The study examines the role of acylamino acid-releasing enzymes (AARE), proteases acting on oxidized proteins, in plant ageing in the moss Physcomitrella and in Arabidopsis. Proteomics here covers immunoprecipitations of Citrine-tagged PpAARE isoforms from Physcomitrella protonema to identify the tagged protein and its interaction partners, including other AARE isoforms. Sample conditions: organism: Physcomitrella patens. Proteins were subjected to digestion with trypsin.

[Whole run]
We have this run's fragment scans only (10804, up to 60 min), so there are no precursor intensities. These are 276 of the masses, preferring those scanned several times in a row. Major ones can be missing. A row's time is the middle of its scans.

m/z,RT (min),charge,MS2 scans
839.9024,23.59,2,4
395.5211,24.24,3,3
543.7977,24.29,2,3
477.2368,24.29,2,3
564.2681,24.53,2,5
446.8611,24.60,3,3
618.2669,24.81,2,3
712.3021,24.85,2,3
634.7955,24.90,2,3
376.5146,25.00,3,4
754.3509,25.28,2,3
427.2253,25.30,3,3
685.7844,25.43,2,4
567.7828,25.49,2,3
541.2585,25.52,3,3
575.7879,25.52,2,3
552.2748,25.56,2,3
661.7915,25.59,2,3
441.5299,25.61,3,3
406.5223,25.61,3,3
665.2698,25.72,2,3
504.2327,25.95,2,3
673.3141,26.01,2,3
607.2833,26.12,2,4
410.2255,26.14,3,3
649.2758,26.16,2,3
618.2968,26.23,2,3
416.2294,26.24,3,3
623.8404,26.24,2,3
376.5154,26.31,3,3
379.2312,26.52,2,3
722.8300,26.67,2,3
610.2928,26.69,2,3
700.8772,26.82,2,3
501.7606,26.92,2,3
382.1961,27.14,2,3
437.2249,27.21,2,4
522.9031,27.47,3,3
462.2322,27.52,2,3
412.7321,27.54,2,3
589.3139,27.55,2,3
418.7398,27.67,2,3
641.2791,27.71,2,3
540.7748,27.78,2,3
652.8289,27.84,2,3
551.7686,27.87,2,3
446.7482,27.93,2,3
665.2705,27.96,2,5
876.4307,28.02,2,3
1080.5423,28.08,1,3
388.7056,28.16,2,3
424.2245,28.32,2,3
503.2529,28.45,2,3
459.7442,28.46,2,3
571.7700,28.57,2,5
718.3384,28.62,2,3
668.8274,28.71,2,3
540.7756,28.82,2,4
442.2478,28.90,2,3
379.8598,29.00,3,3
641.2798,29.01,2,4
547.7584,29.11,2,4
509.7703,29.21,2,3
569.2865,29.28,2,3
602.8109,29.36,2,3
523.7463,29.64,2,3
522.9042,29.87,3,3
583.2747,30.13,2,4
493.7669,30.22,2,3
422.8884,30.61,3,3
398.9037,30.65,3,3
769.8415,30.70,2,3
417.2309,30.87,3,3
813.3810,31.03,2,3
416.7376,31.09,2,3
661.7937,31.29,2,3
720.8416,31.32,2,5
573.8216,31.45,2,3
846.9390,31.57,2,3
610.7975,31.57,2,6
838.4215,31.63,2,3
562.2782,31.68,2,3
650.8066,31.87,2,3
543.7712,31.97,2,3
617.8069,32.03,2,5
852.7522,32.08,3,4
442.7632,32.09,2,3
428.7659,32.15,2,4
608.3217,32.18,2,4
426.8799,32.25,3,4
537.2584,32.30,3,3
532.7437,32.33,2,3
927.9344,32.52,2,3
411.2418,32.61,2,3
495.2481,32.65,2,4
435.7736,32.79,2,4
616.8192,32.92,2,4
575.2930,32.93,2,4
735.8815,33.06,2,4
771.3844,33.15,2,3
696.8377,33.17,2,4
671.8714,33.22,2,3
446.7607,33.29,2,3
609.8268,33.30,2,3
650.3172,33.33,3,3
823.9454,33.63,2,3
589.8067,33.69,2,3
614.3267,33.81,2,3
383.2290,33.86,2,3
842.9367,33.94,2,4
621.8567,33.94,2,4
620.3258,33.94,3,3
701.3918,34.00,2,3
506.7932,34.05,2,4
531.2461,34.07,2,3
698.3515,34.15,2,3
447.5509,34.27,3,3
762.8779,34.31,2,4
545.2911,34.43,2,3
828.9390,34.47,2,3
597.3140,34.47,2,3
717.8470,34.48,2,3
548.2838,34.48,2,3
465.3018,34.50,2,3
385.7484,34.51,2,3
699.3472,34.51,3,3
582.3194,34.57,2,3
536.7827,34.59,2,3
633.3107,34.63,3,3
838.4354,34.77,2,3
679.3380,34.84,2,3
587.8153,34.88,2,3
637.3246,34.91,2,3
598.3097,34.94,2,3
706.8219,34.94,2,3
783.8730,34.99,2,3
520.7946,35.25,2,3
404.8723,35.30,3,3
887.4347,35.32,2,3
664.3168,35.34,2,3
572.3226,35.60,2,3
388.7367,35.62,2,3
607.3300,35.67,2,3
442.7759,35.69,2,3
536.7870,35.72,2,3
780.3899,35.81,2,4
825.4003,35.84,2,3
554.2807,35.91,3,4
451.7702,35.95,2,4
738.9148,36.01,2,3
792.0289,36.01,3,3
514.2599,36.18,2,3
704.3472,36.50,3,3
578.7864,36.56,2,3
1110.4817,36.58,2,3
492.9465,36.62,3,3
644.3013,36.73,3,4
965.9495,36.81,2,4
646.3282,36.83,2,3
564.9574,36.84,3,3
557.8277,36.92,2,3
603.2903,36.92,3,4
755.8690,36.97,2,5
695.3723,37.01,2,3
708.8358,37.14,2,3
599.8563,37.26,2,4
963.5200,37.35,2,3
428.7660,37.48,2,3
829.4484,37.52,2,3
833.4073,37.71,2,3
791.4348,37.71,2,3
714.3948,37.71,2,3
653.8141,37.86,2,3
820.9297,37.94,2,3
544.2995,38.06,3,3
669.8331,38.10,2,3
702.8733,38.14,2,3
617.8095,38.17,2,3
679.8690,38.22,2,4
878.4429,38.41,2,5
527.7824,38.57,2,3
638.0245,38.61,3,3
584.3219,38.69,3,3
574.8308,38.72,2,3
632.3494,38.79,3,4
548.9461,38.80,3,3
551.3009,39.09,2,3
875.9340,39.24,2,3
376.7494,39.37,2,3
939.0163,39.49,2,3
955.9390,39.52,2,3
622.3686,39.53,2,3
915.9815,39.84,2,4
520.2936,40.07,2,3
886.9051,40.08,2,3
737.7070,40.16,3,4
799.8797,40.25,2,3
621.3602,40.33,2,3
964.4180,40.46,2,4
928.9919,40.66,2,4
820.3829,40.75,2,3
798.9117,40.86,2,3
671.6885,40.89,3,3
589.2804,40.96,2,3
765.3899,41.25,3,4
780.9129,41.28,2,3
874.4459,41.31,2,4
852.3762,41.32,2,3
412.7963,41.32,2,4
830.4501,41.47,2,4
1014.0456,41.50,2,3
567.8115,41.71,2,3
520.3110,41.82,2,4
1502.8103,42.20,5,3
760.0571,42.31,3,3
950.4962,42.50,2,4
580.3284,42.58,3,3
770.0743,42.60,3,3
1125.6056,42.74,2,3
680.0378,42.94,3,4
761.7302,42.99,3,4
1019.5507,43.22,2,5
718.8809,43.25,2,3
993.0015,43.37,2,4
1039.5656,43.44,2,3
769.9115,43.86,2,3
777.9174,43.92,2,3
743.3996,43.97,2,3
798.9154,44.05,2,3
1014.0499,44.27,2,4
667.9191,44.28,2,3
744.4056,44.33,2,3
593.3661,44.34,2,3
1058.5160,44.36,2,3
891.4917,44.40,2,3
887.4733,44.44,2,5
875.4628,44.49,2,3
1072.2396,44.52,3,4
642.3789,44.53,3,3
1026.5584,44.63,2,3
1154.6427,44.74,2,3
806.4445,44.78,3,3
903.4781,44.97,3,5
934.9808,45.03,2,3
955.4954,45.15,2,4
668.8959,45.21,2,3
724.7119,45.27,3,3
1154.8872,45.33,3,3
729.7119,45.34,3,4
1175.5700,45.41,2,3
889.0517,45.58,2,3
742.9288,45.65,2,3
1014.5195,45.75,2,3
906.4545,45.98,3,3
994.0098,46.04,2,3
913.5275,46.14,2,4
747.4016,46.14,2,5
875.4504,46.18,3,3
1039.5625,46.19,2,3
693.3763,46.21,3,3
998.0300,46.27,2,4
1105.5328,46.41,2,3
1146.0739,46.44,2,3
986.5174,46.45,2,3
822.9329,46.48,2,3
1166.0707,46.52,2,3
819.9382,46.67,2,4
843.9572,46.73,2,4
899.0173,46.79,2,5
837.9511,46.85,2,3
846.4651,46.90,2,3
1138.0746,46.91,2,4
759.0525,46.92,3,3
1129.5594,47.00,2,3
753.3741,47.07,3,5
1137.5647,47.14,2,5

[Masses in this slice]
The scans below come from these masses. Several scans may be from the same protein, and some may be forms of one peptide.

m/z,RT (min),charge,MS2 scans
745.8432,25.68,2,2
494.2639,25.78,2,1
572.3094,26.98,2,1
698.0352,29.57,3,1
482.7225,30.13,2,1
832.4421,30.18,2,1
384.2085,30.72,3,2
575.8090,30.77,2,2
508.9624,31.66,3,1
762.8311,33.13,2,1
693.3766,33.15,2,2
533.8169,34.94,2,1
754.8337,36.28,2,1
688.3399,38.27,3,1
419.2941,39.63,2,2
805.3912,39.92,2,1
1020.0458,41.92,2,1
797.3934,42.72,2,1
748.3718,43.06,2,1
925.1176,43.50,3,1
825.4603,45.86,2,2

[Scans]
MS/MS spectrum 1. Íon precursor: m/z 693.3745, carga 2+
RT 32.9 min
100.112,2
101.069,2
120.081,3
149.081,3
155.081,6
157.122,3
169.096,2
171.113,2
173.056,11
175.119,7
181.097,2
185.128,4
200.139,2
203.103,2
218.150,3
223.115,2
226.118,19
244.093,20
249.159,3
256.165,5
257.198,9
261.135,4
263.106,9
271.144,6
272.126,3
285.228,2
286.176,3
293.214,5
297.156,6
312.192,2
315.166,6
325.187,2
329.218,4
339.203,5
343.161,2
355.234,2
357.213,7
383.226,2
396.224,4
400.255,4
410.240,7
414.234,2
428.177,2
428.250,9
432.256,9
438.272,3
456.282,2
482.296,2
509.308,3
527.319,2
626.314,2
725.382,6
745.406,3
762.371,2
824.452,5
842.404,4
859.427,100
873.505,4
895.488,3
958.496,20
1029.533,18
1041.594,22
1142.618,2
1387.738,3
Rank 1: ATALAVPTNDSAVR
Certainty: almost certain, 99%
Source protein: Pre-mRNA processing factor 4 (PRP4)-like domain-containing protein (LOC112286895, A0A2K1K2V4, Physcomitrium patens)
Fragment matches: 859.427 [y8], 958.496 [y9], 226.118 [b3-H2O], 1029.533 [y10], 432.256 [y4], 428.250 [b5], 357.213 [b4], 175.119 [y1], 410.240 [b5-H2O], 155.081 [b2-H2O], 256.165 [int ALA], 339.203 [b4-H2O], 185.128 [int AL], 842.404 [y8-NH3], 400.255 [a5], 329.218 [a4], 509.308 [b6-H2O], 286.176 [int TAL], 355.234 [int ALAV], 171.113 [int AV], 527.319 [b6], 1142.618 [y11], 762.371 [y7], 428.177 [int PTND]

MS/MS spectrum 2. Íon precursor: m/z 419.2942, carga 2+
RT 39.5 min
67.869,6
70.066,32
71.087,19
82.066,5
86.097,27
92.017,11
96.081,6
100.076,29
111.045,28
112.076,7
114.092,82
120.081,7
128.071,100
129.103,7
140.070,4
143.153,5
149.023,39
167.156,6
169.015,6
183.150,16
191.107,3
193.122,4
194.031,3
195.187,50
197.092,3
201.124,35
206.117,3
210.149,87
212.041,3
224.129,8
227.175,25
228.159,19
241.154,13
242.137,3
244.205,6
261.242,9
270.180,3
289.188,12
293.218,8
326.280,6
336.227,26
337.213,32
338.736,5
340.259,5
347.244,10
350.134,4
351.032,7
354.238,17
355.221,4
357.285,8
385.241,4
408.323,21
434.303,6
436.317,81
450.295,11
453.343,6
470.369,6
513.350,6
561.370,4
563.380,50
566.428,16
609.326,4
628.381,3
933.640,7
Rank 1: unassigned

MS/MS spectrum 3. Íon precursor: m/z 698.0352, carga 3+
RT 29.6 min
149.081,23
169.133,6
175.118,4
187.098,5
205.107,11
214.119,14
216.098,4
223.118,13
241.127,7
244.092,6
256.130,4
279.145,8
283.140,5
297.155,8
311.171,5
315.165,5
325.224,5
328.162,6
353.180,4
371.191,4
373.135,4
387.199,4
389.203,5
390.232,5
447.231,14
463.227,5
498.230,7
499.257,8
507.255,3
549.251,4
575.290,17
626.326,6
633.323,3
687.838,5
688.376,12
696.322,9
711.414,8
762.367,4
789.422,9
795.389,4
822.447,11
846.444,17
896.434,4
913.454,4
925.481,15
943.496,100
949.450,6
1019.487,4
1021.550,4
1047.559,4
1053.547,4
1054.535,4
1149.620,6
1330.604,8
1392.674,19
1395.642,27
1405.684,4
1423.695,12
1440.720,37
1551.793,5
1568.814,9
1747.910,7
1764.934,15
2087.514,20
Rank 1: GGVNPVKPGTNQPGTLQGGGTR
Certainty: almost certain, 99%
Source protein: Uncharacterized protein (LOC112290072, A0A2K1L8U0, Physcomitrium patens)
Fragment matches: 943.496 [y10], 1440.720 [y15], 575.290 [y6], 846.444 [y9], 925.481 [y10-H2O], 1764.934 [y18], 447.231 [y5], 214.119 [b3], 688.376 [y7], 1423.695 [y15-NH3], 1568.814 [y16], 789.422 [y8], 279.145 [y6-H2O²⁺], 498.230 [int PGTNQ], 1747.910 [y18-NH3], 328.162 [b4], 325.224 [int PVK], 187.098 [y4-NH3²⁺], 311.171 [int VNP], 283.140 [int QPG], 1551.793 [y16-NH3], 175.118 [y1], 256.130 [int PGT], 216.098 [int TN], 1053.547 [y11-H2O], 1021.550 [b11], 1054.535 [y11-NH3], 507.255 [b6-NH3]

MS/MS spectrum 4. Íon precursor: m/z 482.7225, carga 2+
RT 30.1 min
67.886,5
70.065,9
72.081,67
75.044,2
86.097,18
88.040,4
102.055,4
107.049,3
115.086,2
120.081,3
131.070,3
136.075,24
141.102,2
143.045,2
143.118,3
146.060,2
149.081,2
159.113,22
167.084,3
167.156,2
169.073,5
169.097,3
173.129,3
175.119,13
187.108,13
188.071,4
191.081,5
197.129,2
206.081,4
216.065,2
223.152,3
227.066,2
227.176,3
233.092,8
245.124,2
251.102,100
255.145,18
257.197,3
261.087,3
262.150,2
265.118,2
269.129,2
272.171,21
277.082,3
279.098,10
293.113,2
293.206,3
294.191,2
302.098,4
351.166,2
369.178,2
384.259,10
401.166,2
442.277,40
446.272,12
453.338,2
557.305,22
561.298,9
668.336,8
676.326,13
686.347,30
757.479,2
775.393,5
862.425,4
Rank 1: DYEDGLPR
Certainty: almost certain, 99%
Source protein: RRM domain-containing protein (LOC112283670, A0A2K1KHM4, Physcomitrium patens)
Fragment matches: 251.102 [a2], 442.277 [y4], 686.347 [y6], 136.075 [immonium Y], 557.305 [y5], 272.171 [y2], 86.097 [immonium L/I], 255.145 [y2-NH3], 175.119 [y1], 279.098 [b2], 70.065 [immonium P], 668.336 [y6-H2O], 102.055 [immonium E], 88.040 [a1], 302.098 [int EDG], 261.087 [b2-H2O], 293.113 [int YE], 265.118 [int YE-CO]
Probably mixed in: VSVDDAISR, charge 2, m/z 481.25; its peaks: 187.108 [b2], 262.150 [y2], 446.272 [y4], 561.298 [y5], 676.326 [y6], 775.393 [y7], 862.425 [y8]

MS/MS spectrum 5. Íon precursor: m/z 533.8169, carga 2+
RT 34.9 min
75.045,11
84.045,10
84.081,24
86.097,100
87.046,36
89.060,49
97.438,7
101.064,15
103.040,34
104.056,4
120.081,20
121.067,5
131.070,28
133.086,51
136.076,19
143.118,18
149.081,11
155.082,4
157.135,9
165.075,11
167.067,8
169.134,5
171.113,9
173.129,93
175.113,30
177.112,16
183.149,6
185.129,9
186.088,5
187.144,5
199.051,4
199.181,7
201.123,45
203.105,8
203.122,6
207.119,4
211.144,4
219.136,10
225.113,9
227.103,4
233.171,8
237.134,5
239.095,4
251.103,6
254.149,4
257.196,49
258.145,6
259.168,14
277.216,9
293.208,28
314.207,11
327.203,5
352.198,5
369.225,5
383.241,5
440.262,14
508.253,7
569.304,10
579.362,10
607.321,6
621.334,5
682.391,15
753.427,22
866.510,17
Rank 1: SILALEGHVK
Certainty: almost certain, 99%
Source protein: Pre-mRNA processing factor 4 (PRP4)-like domain-containing protein (LOC112286895, A0A2K1K2V4, Physcomitrium patens)
Fragment matches: 86.097 [immonium L/I], 173.129 [a2], 201.123 [b2], 84.081 [immonium K-NH3], 753.427 [y7], 866.510 [y8], 682.391 [y6], 440.262 [y4], 314.207 [b3], 84.045 [immonium E-H2O], 569.304 [y5], 383.241 [y3]

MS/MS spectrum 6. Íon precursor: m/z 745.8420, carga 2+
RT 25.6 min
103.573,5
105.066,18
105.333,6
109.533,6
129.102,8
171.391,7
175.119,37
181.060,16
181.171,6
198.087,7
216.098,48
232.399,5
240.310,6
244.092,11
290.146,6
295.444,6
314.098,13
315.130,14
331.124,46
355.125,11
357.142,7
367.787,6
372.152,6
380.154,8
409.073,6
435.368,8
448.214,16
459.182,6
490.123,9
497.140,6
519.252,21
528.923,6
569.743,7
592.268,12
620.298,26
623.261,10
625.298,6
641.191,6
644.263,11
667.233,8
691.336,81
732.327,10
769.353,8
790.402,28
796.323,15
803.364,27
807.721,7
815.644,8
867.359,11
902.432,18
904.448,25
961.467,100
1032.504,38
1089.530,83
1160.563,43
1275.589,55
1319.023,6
Rank 1: SQDAGAGNVATASADR
Certainty: almost certain, 99%
Source protein: Pre-mRNA processing factor 4 (PRP4)-like domain-containing protein (LOC112286895, A0A2K1K2V4, Physcomitrium patens)
Fragment matches: 961.467 [y10], 1089.530 [y12], 691.336 [y7], 1275.589 [y14], 216.098 [b2], 331.124 [b3], 1160.563 [y13], 1032.504 [y11], 175.119 [y1], 790.402 [y8], 620.298 [y6], 904.448 [y9], 519.252 [y5], 448.214 [y4], 315.130 [int QDA], 314.098 [b3-NH3], 244.092 [int QD], 198.087 [b2-H2O], 459.182 [b5], 290.146 [y2], 372.152 [int QDAG]

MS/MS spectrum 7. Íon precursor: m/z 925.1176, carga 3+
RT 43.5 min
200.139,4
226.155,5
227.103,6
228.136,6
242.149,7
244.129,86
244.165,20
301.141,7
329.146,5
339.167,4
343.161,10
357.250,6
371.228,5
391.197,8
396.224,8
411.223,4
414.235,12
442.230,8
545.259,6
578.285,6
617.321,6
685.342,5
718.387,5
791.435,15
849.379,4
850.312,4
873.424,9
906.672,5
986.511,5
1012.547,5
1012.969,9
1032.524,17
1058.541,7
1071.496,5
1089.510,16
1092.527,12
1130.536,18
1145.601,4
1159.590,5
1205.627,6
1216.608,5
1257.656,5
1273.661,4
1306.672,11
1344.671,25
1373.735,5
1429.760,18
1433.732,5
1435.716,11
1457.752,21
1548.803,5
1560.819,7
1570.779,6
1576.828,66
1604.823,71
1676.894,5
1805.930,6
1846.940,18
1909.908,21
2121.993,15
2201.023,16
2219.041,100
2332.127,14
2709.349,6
Rank 1: GGLDVLPPDASSTLFVDGLPEDC(cam)SRR
Certainty: highly likely, 90%
Source protein: RRM domain-containing protein (LOC112283670, A0A2K1KHM4, Physcomitrium patens)
Fragment matches: 2219.041 [y20], 1909.908 [y17], 1089.510 [y9], 2201.023 [y20-H2O], 2121.993 [y19], 2332.127 [y21], 414.235 [a5], 343.161 [b4], 1012.969 [y18²⁺], 442.230 [b5], 545.259 [y9²⁺], 228.136 [b3], 578.285 [y4], 1071.496 [y9-H2O], 200.139 [a3]

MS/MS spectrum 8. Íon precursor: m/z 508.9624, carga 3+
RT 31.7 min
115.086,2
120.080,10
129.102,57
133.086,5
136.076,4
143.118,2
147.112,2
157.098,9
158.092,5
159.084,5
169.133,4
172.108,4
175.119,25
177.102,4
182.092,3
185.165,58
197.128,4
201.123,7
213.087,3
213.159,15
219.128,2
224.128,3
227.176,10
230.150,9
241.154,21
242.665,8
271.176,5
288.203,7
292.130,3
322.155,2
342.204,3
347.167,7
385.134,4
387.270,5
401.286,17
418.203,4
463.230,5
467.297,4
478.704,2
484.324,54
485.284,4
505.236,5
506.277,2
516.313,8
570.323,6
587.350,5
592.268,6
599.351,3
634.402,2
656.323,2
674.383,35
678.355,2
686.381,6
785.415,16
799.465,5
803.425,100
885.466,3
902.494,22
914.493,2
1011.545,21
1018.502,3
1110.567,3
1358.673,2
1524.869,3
Rank 1: GVTKKPDLSDPVLR
Certainty: almost certain, 99%
Source protein: Cytochrome b6-f complex subunit 4 (petD, Q6YXR5, Physcomitrium patens)
Fragment matches: 129.102 [a2], 484.324 [y4], 175.119 [y1], 1011.545 [y9], 230.150 [a3], 157.098 [b2], 242.665 [y4²⁺], 288.203 [y2], 686.381 [y6], 570.323 [y10²⁺], 158.092 [y1-NH3], 799.465 [y7], 387.270 [y3], 271.176 [y2-NH3], 467.297 [y4-NH3], 599.351 [y5], 1524.869 [precursor], 914.493 [y8], 506.277 [y9²⁺]
Probably mixed in: IVESADIIR, charge 2, m/z 508.29; its peaks: 213.159 [b2], 342.204 [b3], 401.286 [y3], 516.313 [y4], 587.350 [y5], 674.383 [y6], 803.425 [y7], 902.494 [y8]

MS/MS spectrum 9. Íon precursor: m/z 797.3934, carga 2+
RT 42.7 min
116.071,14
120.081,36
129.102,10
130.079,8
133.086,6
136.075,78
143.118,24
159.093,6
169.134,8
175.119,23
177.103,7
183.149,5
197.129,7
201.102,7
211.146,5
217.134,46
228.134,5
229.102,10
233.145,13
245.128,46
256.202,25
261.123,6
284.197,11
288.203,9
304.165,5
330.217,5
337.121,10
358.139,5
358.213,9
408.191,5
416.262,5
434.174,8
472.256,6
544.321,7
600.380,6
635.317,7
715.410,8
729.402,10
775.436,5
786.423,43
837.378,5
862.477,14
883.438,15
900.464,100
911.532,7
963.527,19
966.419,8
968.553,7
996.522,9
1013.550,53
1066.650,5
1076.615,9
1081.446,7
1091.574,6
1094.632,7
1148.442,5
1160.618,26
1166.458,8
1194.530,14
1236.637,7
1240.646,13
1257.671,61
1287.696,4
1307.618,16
Rank 1: (ac)-MYPFINGGQQQLR
Certainty: almost certain, 99%
Source protein: RRM domain-containing protein (LOC112283670, A0A2K1KHM4, Physcomitrium patens)
Fragment matches: 900.464 [y8], 136.075 [immonium Y], 1257.671 [y11], 1013.550 [y9], 245.128 [int PF], 217.134 [int PF-CO], 786.423 [y7], 120.081 [immonium F], 1160.618 [y10], 175.119 [y1], 883.438 [y8-NH3], 1240.646 [y11-NH3], 729.402 [y6], 337.121 [b2], 358.213 [int PFI], 288.203 [y2], 996.522 [y9-NH3], 434.174 [b3], 544.321 [y4], 261.123 [int YP], 472.256 [int PFIN], 408.191 [int YPF], 228.134 [int IN], 416.262 [y3]

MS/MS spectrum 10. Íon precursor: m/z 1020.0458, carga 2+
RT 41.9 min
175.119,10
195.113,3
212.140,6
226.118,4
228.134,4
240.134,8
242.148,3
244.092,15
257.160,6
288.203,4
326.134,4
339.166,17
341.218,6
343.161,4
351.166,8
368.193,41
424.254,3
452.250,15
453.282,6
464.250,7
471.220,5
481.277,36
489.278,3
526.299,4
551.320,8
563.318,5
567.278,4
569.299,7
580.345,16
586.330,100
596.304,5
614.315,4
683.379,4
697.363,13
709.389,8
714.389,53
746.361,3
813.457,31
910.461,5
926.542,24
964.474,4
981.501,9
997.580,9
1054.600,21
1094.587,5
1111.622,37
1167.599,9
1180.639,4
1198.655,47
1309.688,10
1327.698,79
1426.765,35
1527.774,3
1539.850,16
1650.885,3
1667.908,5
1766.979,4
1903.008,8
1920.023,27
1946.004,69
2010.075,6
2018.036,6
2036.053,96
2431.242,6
Rank 1: unidentified

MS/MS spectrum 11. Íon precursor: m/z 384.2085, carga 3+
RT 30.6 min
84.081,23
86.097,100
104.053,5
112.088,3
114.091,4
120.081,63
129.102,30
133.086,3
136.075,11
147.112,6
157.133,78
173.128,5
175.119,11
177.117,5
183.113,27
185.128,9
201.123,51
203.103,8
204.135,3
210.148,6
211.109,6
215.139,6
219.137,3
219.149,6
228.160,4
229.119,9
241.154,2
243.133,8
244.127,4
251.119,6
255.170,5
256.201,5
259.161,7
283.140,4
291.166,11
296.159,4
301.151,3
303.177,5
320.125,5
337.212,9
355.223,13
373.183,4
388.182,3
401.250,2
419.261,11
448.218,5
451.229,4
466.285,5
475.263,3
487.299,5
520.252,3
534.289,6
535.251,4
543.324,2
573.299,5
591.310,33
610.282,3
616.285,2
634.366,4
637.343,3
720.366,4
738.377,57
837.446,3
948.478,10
Rank 1: AIEVFGDKSGK
Certainty: almost certain, 99%
Source protein: Uncharacterized protein (LOC112290072, A0A2K1L8U0, Physcomitrium patens)
Fragment matches: 86.097 [immonium L/I], 157.133 [a2], 120.081 [immonium F], 738.377 [y7], 201.123 [int EV-CO], 591.310 [y6], 129.102 [y1-H2O], 84.081 [immonium K-NH3], 291.166 [y3], 419.261 [y4], 948.478 [y9-H2O], 185.128 [b2], 229.119 [int EV], 243.133 [int IE], 534.289 [y5], 147.112 [y1], 211.109 [int EV-H2O], 215.139 [int IE-CO], 320.125 [int FGD], 573.299 [y6-H2O], 448.218 [int FGDK], 720.366 [y7-H2O], 296.159 [y6²⁺], 204.135 [y2], 837.446 [y8], 388.182 [int GDKS], 301.151 [int GDK], 401.250 [y4-H2O]

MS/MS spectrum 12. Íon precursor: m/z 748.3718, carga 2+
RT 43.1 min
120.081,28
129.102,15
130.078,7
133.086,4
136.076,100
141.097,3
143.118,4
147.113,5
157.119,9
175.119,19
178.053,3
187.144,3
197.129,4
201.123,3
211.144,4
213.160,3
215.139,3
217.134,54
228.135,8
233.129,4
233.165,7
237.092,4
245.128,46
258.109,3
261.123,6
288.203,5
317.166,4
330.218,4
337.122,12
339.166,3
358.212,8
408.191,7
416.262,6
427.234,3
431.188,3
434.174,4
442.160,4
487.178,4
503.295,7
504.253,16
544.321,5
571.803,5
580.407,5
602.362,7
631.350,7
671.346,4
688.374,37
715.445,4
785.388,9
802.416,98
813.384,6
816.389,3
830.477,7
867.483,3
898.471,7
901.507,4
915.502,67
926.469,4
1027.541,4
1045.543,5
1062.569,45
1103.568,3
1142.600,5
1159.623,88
Rank 1: (ac)-MYPFINGSQQLR
Certainty: almost certain, 99%
Source protein: a variant or close relative of RRM domain-containing protein (LOC112283670, A0A2K1KHM4, Physcomitrium patens)
Fragment matches: 136.076 [immonium Y], 802.416 [y7], 1159.623 [y10], 915.502 [y8], 217.134 [int PF-CO], 245.128 [int PF], 1062.569 [y9], 688.374 [y6], 120.081 [immonium F], 175.119 [y1], 337.122 [b2], 785.388 [y7-NH3], 358.212 [int PFI], 228.135 [int IN], 631.350 [y5], 898.471 [y8-NH3], 408.191 [int YPF], 261.123 [int YP], 416.262 [y3], 1045.543 [y9-NH3], 1142.600 [y10-NH3], 288.203 [y2], 544.321 [y4], 571.803 [y10-NH3²⁺], 434.174 [b3], 233.129 [int YP-CO], 671.346 [y6-NH3]

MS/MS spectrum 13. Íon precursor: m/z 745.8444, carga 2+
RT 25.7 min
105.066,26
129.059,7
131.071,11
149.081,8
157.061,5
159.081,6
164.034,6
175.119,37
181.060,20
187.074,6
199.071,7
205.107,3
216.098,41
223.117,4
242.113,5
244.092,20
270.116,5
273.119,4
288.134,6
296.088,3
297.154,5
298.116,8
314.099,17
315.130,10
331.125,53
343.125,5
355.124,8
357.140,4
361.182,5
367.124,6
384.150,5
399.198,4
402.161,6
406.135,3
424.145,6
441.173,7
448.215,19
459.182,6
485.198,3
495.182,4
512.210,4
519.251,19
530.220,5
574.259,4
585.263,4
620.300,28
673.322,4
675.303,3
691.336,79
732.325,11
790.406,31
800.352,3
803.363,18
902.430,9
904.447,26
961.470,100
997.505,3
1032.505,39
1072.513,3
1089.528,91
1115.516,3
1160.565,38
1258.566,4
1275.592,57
The same precursor as scan 6 and at about the same time. Shared peaks include scan 6's y7, y8, y9, y10, y11, y12, y13 and y14.
Rank 1: SQDAGAGNVATASADR
Certainty: almost certain, 99%
Source protein: Pre-mRNA processing factor 4 (PRP4)-like domain-containing protein (LOC112286895, A0A2K1K2V4, Physcomitrium patens)
Fragment matches: 961.470 [y10], 1089.528 [y12], 691.336 [y7], 1275.592 [y14], 331.125 [b3], 216.098 [b2], 1032.505 [y11], 1160.565 [y13], 175.119 [y1], 790.406 [y8], 620.300 [y6], 904.447 [y9], 244.092 [int QD], 519.251 [y5], 448.215 [y4], 314.099 [b3-NH3], 315.130 [int QDA], 199.071 [b2-NH3], 441.173 [b5-H2O], 459.182 [b5], 402.161 [b4], 361.182 [y3], 530.220 [b6], 384.150 [b4-H2O], 1258.566 [y14-NH3], 512.210 [b6-H2O], 273.119 [y2-NH3], 673.322 [y7-H2O], 800.352 [b9]

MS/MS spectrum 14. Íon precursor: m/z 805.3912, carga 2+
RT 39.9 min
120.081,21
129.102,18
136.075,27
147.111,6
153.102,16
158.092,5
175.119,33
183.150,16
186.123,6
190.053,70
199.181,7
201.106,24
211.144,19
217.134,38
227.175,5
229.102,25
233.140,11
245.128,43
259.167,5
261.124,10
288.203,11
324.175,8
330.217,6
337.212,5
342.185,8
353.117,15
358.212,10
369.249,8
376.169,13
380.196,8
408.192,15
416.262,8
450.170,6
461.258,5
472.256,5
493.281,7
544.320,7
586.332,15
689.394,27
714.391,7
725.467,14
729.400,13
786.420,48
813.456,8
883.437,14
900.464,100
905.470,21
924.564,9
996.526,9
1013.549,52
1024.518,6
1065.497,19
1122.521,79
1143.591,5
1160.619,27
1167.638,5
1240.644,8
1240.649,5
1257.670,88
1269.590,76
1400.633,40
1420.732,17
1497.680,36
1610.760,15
Against scan 9, the neutral mass is about 16.00 Da heavier. Recurring here: scan 9's y3, y4, y6, y7, y8, y9, y10 and y11. Shifted by that mass: scan 9's b2 to 353.117, b3 to 450.170.
Rank 1: (ac)-M(ox)YPFINGGQQQLR
Certainty: almost certain, 99%
Source protein: RRM domain-containing protein (LOC112283670, A0A2K1KHM4, Physcomitrium patens)
Fragment matches: 900.464 [y8], 1257.670 [y11], 190.053 [b1], 1013.549 [y9], 786.420 [y7], 245.128 [int PF], 217.134 [int PF-CO], 175.119 [y1], 1160.619 [y10], 136.075 [immonium Y], 120.081 [immonium F], 1420.732 [y12], 408.192 [int YPF], 353.117 [b2], 883.437 [y8-NH3], 729.400 [y6], 288.203 [y2], 358.212 [int PFI], 261.124 [int YP], 996.526 [y9-NH3], 1240.644 [y11-NH3], 416.262 [y3], 544.320 [y4], 450.170 [b3], 158.092 [y1-NH3], 472.256 [int PFIN], 1143.591 [y10-NH3]
Probably mixed in: LPMFGC(cam)TDSSQVLR, charge 2, m/z 805.89; its peaks: 211.144 [b2], 342.185 [b3], 689.394 [y6], 905.470 [y8], 1065.497 [y9], 1122.521 [y10], 1269.590 [y11], 1400.633 [y12], 1497.680 [y13]

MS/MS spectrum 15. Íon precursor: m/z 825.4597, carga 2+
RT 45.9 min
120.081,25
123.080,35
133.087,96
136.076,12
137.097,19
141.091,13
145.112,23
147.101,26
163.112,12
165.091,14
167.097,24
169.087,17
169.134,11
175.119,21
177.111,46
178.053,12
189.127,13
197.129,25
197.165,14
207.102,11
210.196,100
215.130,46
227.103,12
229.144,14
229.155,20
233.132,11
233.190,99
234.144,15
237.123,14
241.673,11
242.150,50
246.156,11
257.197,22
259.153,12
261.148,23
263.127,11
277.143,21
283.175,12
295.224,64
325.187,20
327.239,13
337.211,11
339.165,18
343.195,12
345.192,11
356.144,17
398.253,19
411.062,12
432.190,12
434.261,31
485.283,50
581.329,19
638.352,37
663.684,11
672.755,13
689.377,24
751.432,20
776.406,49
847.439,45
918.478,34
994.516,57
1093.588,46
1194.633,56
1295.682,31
Rank 1: AGLLTTVENLGFSLSK
Certainty: almost certain, 99%
Source protein: Uncharacterized protein (LOC112290072, A0A2K1L8U0, Physcomitrium patens)
Fragment matches: 994.516 [y9], 1194.633 [y11], 242.150 [b3], 1093.588 [y10], 638.352 [y6], 1295.682 [y12], 434.261 [y4], 120.081 [immonium F], 751.432 [y7], 581.329 [y5], 234.144 [y2]

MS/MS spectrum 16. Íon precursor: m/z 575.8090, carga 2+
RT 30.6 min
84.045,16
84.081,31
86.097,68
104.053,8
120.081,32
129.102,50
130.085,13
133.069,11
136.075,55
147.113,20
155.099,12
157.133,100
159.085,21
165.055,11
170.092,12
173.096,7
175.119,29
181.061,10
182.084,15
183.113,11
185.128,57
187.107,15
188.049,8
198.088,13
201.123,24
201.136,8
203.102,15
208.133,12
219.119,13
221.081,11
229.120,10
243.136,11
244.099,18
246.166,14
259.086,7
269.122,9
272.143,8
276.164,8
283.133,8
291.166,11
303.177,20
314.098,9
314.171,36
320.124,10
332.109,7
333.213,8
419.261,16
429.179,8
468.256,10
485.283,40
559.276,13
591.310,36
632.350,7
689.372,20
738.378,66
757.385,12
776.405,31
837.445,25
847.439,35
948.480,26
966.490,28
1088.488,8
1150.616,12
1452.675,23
Same neutral mass as scan 11, at another charge and at about the same time. Recurring here: that scan's b2, y1, y3, y4, y6, y7 and y8.
Rank 1: AIEVFGDKSGK
Certainty: almost certain, 99%
Source protein: Uncharacterized protein (LOC112290072, A0A2K1L8U0, Physcomitrium patens)
Fragment matches: 157.133 [a2], 86.097 [immonium L/I], 738.378 [y7], 185.128 [b2], 129.102 [y1-H2O], 314.171 [b3], 591.310 [y6], 120.081 [immonium F], 84.081 [immonium K-NH3], 966.490 [y9], 948.480 [y9-H2O], 837.445 [y8], 201.123 [int EV-CO], 147.113 [y1], 419.261 [y4], 84.045 [immonium E-H2O], 187.107 [y2-NH3], 130.085 [y1-NH3], 1150.616 [precursor], 243.136 [int IE], 291.166 [y3], 229.120 [int EV], 320.124 [int FGD]

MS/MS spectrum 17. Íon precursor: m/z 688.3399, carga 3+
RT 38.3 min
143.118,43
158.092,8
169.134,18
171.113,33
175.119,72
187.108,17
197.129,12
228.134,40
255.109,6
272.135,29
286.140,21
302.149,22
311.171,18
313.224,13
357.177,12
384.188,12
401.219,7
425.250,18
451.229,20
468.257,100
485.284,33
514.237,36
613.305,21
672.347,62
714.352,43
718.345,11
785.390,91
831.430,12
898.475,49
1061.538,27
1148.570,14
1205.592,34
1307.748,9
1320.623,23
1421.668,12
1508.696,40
Rank 1: VAGIDVSTDGSYIATVSHDR
Certainty: almost certain, 99%
Source protein: Pre-mRNA processing factor 4 (PRP4)-like domain-containing protein (LOC112286895, A0A2K1K2V4, Physcomitrium patens)
Fragment matches: 785.390 [y7], 175.119 [y1], 898.475 [y8], 143.118 [a2], 714.352 [y6], 228.134 [b3], 1508.696 [y14], 514.237 [y4], 1205.592 [y11], 171.113 [b2], 272.135 [y2-H2O], 1061.538 [y9], 1320.623 [y12], 286.140 [int GID], 613.305 [y5], 187.108 [int VS], 1148.570 [y10], 357.177 [int AGID], 1421.668 [y13], 158.092 [y1-NH3]

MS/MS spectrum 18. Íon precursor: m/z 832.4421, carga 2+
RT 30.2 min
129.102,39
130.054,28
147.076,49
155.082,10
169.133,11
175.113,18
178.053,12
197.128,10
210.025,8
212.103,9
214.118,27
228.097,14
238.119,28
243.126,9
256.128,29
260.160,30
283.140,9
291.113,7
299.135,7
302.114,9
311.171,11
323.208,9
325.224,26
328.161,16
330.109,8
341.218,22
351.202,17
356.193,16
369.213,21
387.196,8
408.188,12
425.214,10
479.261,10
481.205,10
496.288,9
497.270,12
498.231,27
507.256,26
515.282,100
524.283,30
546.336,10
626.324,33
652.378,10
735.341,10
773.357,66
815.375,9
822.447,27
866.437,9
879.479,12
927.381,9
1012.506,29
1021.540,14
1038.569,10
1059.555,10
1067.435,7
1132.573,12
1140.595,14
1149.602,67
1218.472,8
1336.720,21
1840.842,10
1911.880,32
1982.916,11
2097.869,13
Compared with scan 3, this peptide measures about 428.21 Da lighter. Shared peaks include that scan's b3, b4 and b11. Shifted by that mass: scan 3's y6 to 147.076 (y1 here), y7 to 260.160 (y2 here), y10 to 515.282 (y5 here), y15 to 1012.506 (y10 here), y16 to 1140.595 (y11 here).
Rank 1: GGVNPVKPGTNQPGTLQ
Certainty: almost certain, 99%
Source protein: Uncharacterized protein (LOC112290072, A0A2K1L8U0, Physcomitrium patens)
Fragment matches: 515.282 [y5], 1149.602 [b12], 147.076 [y1], 260.160 [y2], 524.283 [b6], 1012.506 [y10], 256.128 [int PGT], 238.119 [int PGT-H2O], 498.231 [int PGTNQ], 214.118 [b3], 325.224 [int PVK], 507.256 [b6-NH3], 369.213 [int PGTL], 1336.720 [y13], 328.161 [b4], 1140.595 [y11], 1021.540 [b11], 1132.573 [b12-NH3], 408.188 [b5-NH3], 497.270 [y5-H2O], 311.171 [int VNP], 169.133 [int PV-CO], 197.128 [int PV], 155.082 [int PG], 652.378 [b7], 425.214 [b5], 496.288 [a6], 283.140 [int QPG], 212.103 [int NP]

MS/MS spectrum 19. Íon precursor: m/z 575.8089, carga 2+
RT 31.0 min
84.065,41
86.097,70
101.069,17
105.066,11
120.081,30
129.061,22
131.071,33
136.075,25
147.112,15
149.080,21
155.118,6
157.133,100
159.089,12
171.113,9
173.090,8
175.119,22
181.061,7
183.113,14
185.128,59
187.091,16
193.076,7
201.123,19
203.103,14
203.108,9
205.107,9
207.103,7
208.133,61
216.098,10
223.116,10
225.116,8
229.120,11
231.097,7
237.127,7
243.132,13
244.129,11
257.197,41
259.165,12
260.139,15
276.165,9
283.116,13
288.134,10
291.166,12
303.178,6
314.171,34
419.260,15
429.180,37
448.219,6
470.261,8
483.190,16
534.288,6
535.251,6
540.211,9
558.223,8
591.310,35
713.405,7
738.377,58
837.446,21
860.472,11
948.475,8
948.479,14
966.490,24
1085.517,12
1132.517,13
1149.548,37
Same precursor as scan 16 and at about the same time. Shared peaks include that scan's b3, y1, y3, y4, y6, y7, y8 and y9.
Rank 1: AIEVFGDKSGK
Certainty: almost certain, 99%
Source protein: Uncharacterized protein (LOC112290072, A0A2K1L8U0, Physcomitrium patens)
Fragment matches: 157.133 [a2], 86.097 [immonium L/I], 185.128 [b2], 738.377 [y7], 591.310 [y6], 314.171 [b3], 120.081 [immonium F], 966.490 [y9], 837.446 [y8], 419.260 [y4], 147.112 [y1], 948.479 [y9-H2O], 291.166 [y3], 534.288 [y5], 448.219 [int FGDK]

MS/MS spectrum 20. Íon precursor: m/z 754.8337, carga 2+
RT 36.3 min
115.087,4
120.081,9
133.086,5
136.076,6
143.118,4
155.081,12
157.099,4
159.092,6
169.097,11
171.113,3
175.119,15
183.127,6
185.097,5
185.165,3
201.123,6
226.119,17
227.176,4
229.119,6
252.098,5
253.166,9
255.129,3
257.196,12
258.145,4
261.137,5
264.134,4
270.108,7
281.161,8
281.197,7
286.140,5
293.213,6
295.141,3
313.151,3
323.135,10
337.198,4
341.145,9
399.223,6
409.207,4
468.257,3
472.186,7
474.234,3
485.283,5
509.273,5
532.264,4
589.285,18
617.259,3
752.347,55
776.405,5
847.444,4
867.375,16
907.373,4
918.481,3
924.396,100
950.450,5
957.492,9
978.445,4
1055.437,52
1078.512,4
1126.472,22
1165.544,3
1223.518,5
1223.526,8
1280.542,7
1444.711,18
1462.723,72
Rank 1: LDGPAMGDYGGNWR
Certainty: almost certain, 99%
Source protein: RRM domain-containing protein (LOC112283670, A0A2K1KHM4, Physcomitrium patens)
Fragment matches: 924.396 [y8], 752.347 [y6], 1055.437 [y9], 1126.472 [y10], 589.285 [y5], 226.119 [int GPA], 867.375 [y7], 175.119 [y1], 155.081 [int GP], 169.097 [int PA], 341.145 [int DGPA], 1223.526 [y11], 472.186 [int PAMGD], 1280.542 [y12], 270.108 [int DGP], 229.119 [b2], 136.076 [immonium Y], 159.092 [immonium W], 201.123 [a2], 286.140 [b3], 907.373 [y8-NH3], 258.145 [a3], 532.264 [y4]

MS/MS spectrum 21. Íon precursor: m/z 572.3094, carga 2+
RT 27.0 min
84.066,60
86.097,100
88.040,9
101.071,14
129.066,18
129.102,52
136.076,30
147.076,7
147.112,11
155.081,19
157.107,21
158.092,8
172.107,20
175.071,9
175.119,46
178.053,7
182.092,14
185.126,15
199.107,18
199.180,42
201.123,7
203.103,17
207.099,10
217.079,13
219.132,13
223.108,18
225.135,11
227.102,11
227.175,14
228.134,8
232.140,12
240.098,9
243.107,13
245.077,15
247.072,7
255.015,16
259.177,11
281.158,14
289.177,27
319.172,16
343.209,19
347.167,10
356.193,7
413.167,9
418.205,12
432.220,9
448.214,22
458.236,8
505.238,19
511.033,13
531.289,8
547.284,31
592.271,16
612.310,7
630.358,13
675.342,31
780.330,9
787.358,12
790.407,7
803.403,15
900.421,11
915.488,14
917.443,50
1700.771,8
Rank 1: ILNQQVESGR
Certainty: almost certain, 99%
Source protein: DJ-1/PfpI domain-containing protein (LOC112273660, A0A2K1IVM9, Physcomitrium patens)
Fragment matches: 86.097 [immonium L/I], 917.443 [y8], 175.119 [y1], 199.180 [a2], 547.284 [y5], 675.342 [y6], 448.214 [y4], 157.107 [y1-H2O], 319.172 [y3], 803.403 [y7], 227.175 [b2], 101.071 [immonium Q], 232.140 [y2], 900.421 [y8-NH3], 158.092 [y1-NH3], 356.193 [int LNQ]
Probably mixed in: PEGEVVASPTR, charge 2, m/z 571.30; its peaks: 227.102 [b2], 413.167 [b4], 531.289 [y5], 630.358 [y6], 915.488 [y9]

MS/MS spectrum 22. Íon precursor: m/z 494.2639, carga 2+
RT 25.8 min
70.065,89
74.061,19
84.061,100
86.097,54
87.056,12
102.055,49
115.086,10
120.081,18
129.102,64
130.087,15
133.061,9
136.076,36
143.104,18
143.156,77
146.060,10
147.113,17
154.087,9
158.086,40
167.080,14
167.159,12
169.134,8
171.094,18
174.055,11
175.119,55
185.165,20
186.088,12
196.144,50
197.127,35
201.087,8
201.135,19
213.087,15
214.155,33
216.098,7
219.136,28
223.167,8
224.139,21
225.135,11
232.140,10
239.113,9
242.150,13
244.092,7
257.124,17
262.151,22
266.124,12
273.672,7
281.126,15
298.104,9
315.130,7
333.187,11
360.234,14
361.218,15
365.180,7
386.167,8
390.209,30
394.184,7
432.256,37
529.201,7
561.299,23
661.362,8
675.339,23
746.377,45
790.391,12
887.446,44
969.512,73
Rank 1: QLANEAVSR
Certainty: almost certain, 99%
Source protein: protein-serine/threonine phosphatase (LOC112284839, A0A7I4EGX0, Physcomitrium patens)
Fragment matches: 175.119 [y1], 86.097 [immonium L/I], 102.055 [immonium E], 746.377 [y7], 432.256 [y4], 214.155 [a2], 675.339 [y6], 561.299 [y5], 262.151 [y2], 224.139 [b2-H2O], 361.218 [y3], 242.150 [b2], 87.056 [immonium N], 386.167 [int ANEA], 365.180 [y7-NH3²⁺], 315.130 [int ANE]

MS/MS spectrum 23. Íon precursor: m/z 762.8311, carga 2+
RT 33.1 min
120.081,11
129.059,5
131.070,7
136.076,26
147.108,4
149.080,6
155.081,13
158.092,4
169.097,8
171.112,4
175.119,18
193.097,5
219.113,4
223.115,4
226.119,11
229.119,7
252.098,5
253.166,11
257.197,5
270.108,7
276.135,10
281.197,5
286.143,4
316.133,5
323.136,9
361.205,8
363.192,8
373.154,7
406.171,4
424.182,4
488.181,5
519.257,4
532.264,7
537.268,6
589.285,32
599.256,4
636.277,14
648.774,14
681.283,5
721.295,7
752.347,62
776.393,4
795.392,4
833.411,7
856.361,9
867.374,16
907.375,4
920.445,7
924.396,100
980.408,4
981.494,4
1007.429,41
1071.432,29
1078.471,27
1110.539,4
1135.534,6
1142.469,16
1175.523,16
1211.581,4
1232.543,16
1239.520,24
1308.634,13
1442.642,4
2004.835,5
Against scan 20, this peptide measures about 15.99 Da heavier. The peaks in common include scan 20's b2, b3, y1, y4, y5, y6, y7 and y8. Moved by the same mass: that scan's y9 to 1071.432, y10 to 1142.469, y11 to 1239.520.
Rank 1: LDGPAM(ox)GDYGGNWR
Certainty: almost certain, 99%
Source protein: RRM domain-containing protein (LOC112283670, A0A2K1KHM4, Physcomitrium patens)
Fragment matches: 924.396 [y8], 752.347 [y6], 1007.429 [y9-CH4SO], 589.285 [y5], 1071.432 [y9], 1078.471 [y10-CH4SO], 136.076 [immonium Y], 1239.520 [y11], 175.119 [y1], 1142.469 [y10], 1175.523 [y11-CH4SO], 1232.543 [y12-CH4SO], 867.374 [y7], 648.774 [y12²⁺], 155.081 [int GP], 226.119 [int GPA], 169.097 [int PA], 270.108 [int DGP], 229.119 [b2], 373.154 [int GPAM(ox)], 532.264 [y4], 537.268 [b6-CH4SO], 488.181 [int PAM(ox)GD], 316.133 [int PAM(ox)], 158.092 [y1-NH3], 286.143 [b3], 907.375 [y8-NH3]
Probably mixed in: AFGLQSSGGSSEIQR, charge 2, m/z 762.37; its peaks: 219.113 [b2], 276.135 [b3], 776.393 [y7], 833.411 [y8], 920.445 [y9], 1135.534 [y11]

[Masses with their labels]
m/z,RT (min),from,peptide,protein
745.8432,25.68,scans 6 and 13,SQDAGAGNVATASADR,Pre-mRNA processing factor 4 (PRP4)-like domain-containing protein (A0A2K1K2V4)
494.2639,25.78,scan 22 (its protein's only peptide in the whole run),QLANEAVSR,protein-serine/threonine phosphatase (A0A7I4EGX0) (rests on one peptide)
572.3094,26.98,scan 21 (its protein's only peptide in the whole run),ILNQQVESGR,DJ-1/PfpI domain-containing protein (A0A2K1IVM9) (rests on one peptide)
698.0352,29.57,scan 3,GGVNPVKPGTNQPGTLQGGGTR,Uncharacterized protein (A0A2K1L8U0)
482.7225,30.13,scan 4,DYEDGLPR,RRM domain-containing protein (A0A2K1KHM4)
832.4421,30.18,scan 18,GGVNPVKPGTNQPGTLQ,Uncharacterized protein (A0A2K1L8U0)
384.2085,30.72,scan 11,AIEVFGDKSGK,Uncharacterized protein (A0A2K1L8U0)
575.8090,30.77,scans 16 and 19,AIEVFGDKSGK,Uncharacterized protein (A0A2K1L8U0)
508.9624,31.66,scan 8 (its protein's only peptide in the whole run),GVTKKPDLSDPVLR,petD (rests on one peptide)
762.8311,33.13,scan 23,LDGPAM(ox)GDYGGNWR,RRM domain-containing protein (A0A2K1KHM4)
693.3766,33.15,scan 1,ATALAVPTNDSAVR,Pre-mRNA processing factor 4 (PRP4)-like domain-containing protein (A0A2K1K2V4)
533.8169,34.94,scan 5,SILALEGHVK,Pre-mRNA processing factor 4 (PRP4)-like domain-containing protein (A0A2K1K2V4)
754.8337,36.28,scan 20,LDGPAMGDYGGNWR,RRM domain-containing protein (A0A2K1KHM4)
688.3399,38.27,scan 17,VAGIDVSTDGSYIATVSHDR,Pre-mRNA processing factor 4 (PRP4)-like domain-containing protein (A0A2K1K2V4)
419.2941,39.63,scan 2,not assigned,-
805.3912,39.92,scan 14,(ac)-M(ox)YPFINGGQQQLR,RRM domain-containing protein (A0A2K1KHM4)
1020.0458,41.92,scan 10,not assigned,-
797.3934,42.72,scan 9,(ac)-MYPFINGGQQQLR,RRM domain-containing protein (A0A2K1KHM4)
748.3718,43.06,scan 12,(ac)-MYPFINGSQQLR,a variant or close relative of RRM domain-containing protein (A0A2K1KHM4)
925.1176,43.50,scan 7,GGLDVLPPDASSTLFVDGLPEDC(cam)SRR,RRM domain-containing protein (A0A2K1KHM4)
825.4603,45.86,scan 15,AGLLTTVENLGFSLSK,Uncharacterized protein (A0A2K1L8U0)

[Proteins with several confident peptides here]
- Scans 1, 5, 6, 13 and 17: 4 peptides of Pre-mRNA processing factor 4 (PRP4)-like domain-containing protein (LOC112286895, A0A2K1K2V4, Physcomitrium patens). These scans cover residues 83-96, 289-304, 399-408 and 495-514 of its 541 residues.
- Scans 3, 11, 15, 16, 18 and 19: 4 peptides of Uncharacterized protein (LOC112290072, A0A2K1L8U0, Physcomitrium patens). These scans cover residues 57-78, 87-97 and 127-142 of its 227 residues.
- Scans 4, 7, 9, 12, 14, 20 and 23: 5 peptides of RRM domain-containing protein (LOC112283670, A0A2K1KHM4, Physcomitrium patens) or of its close relatives.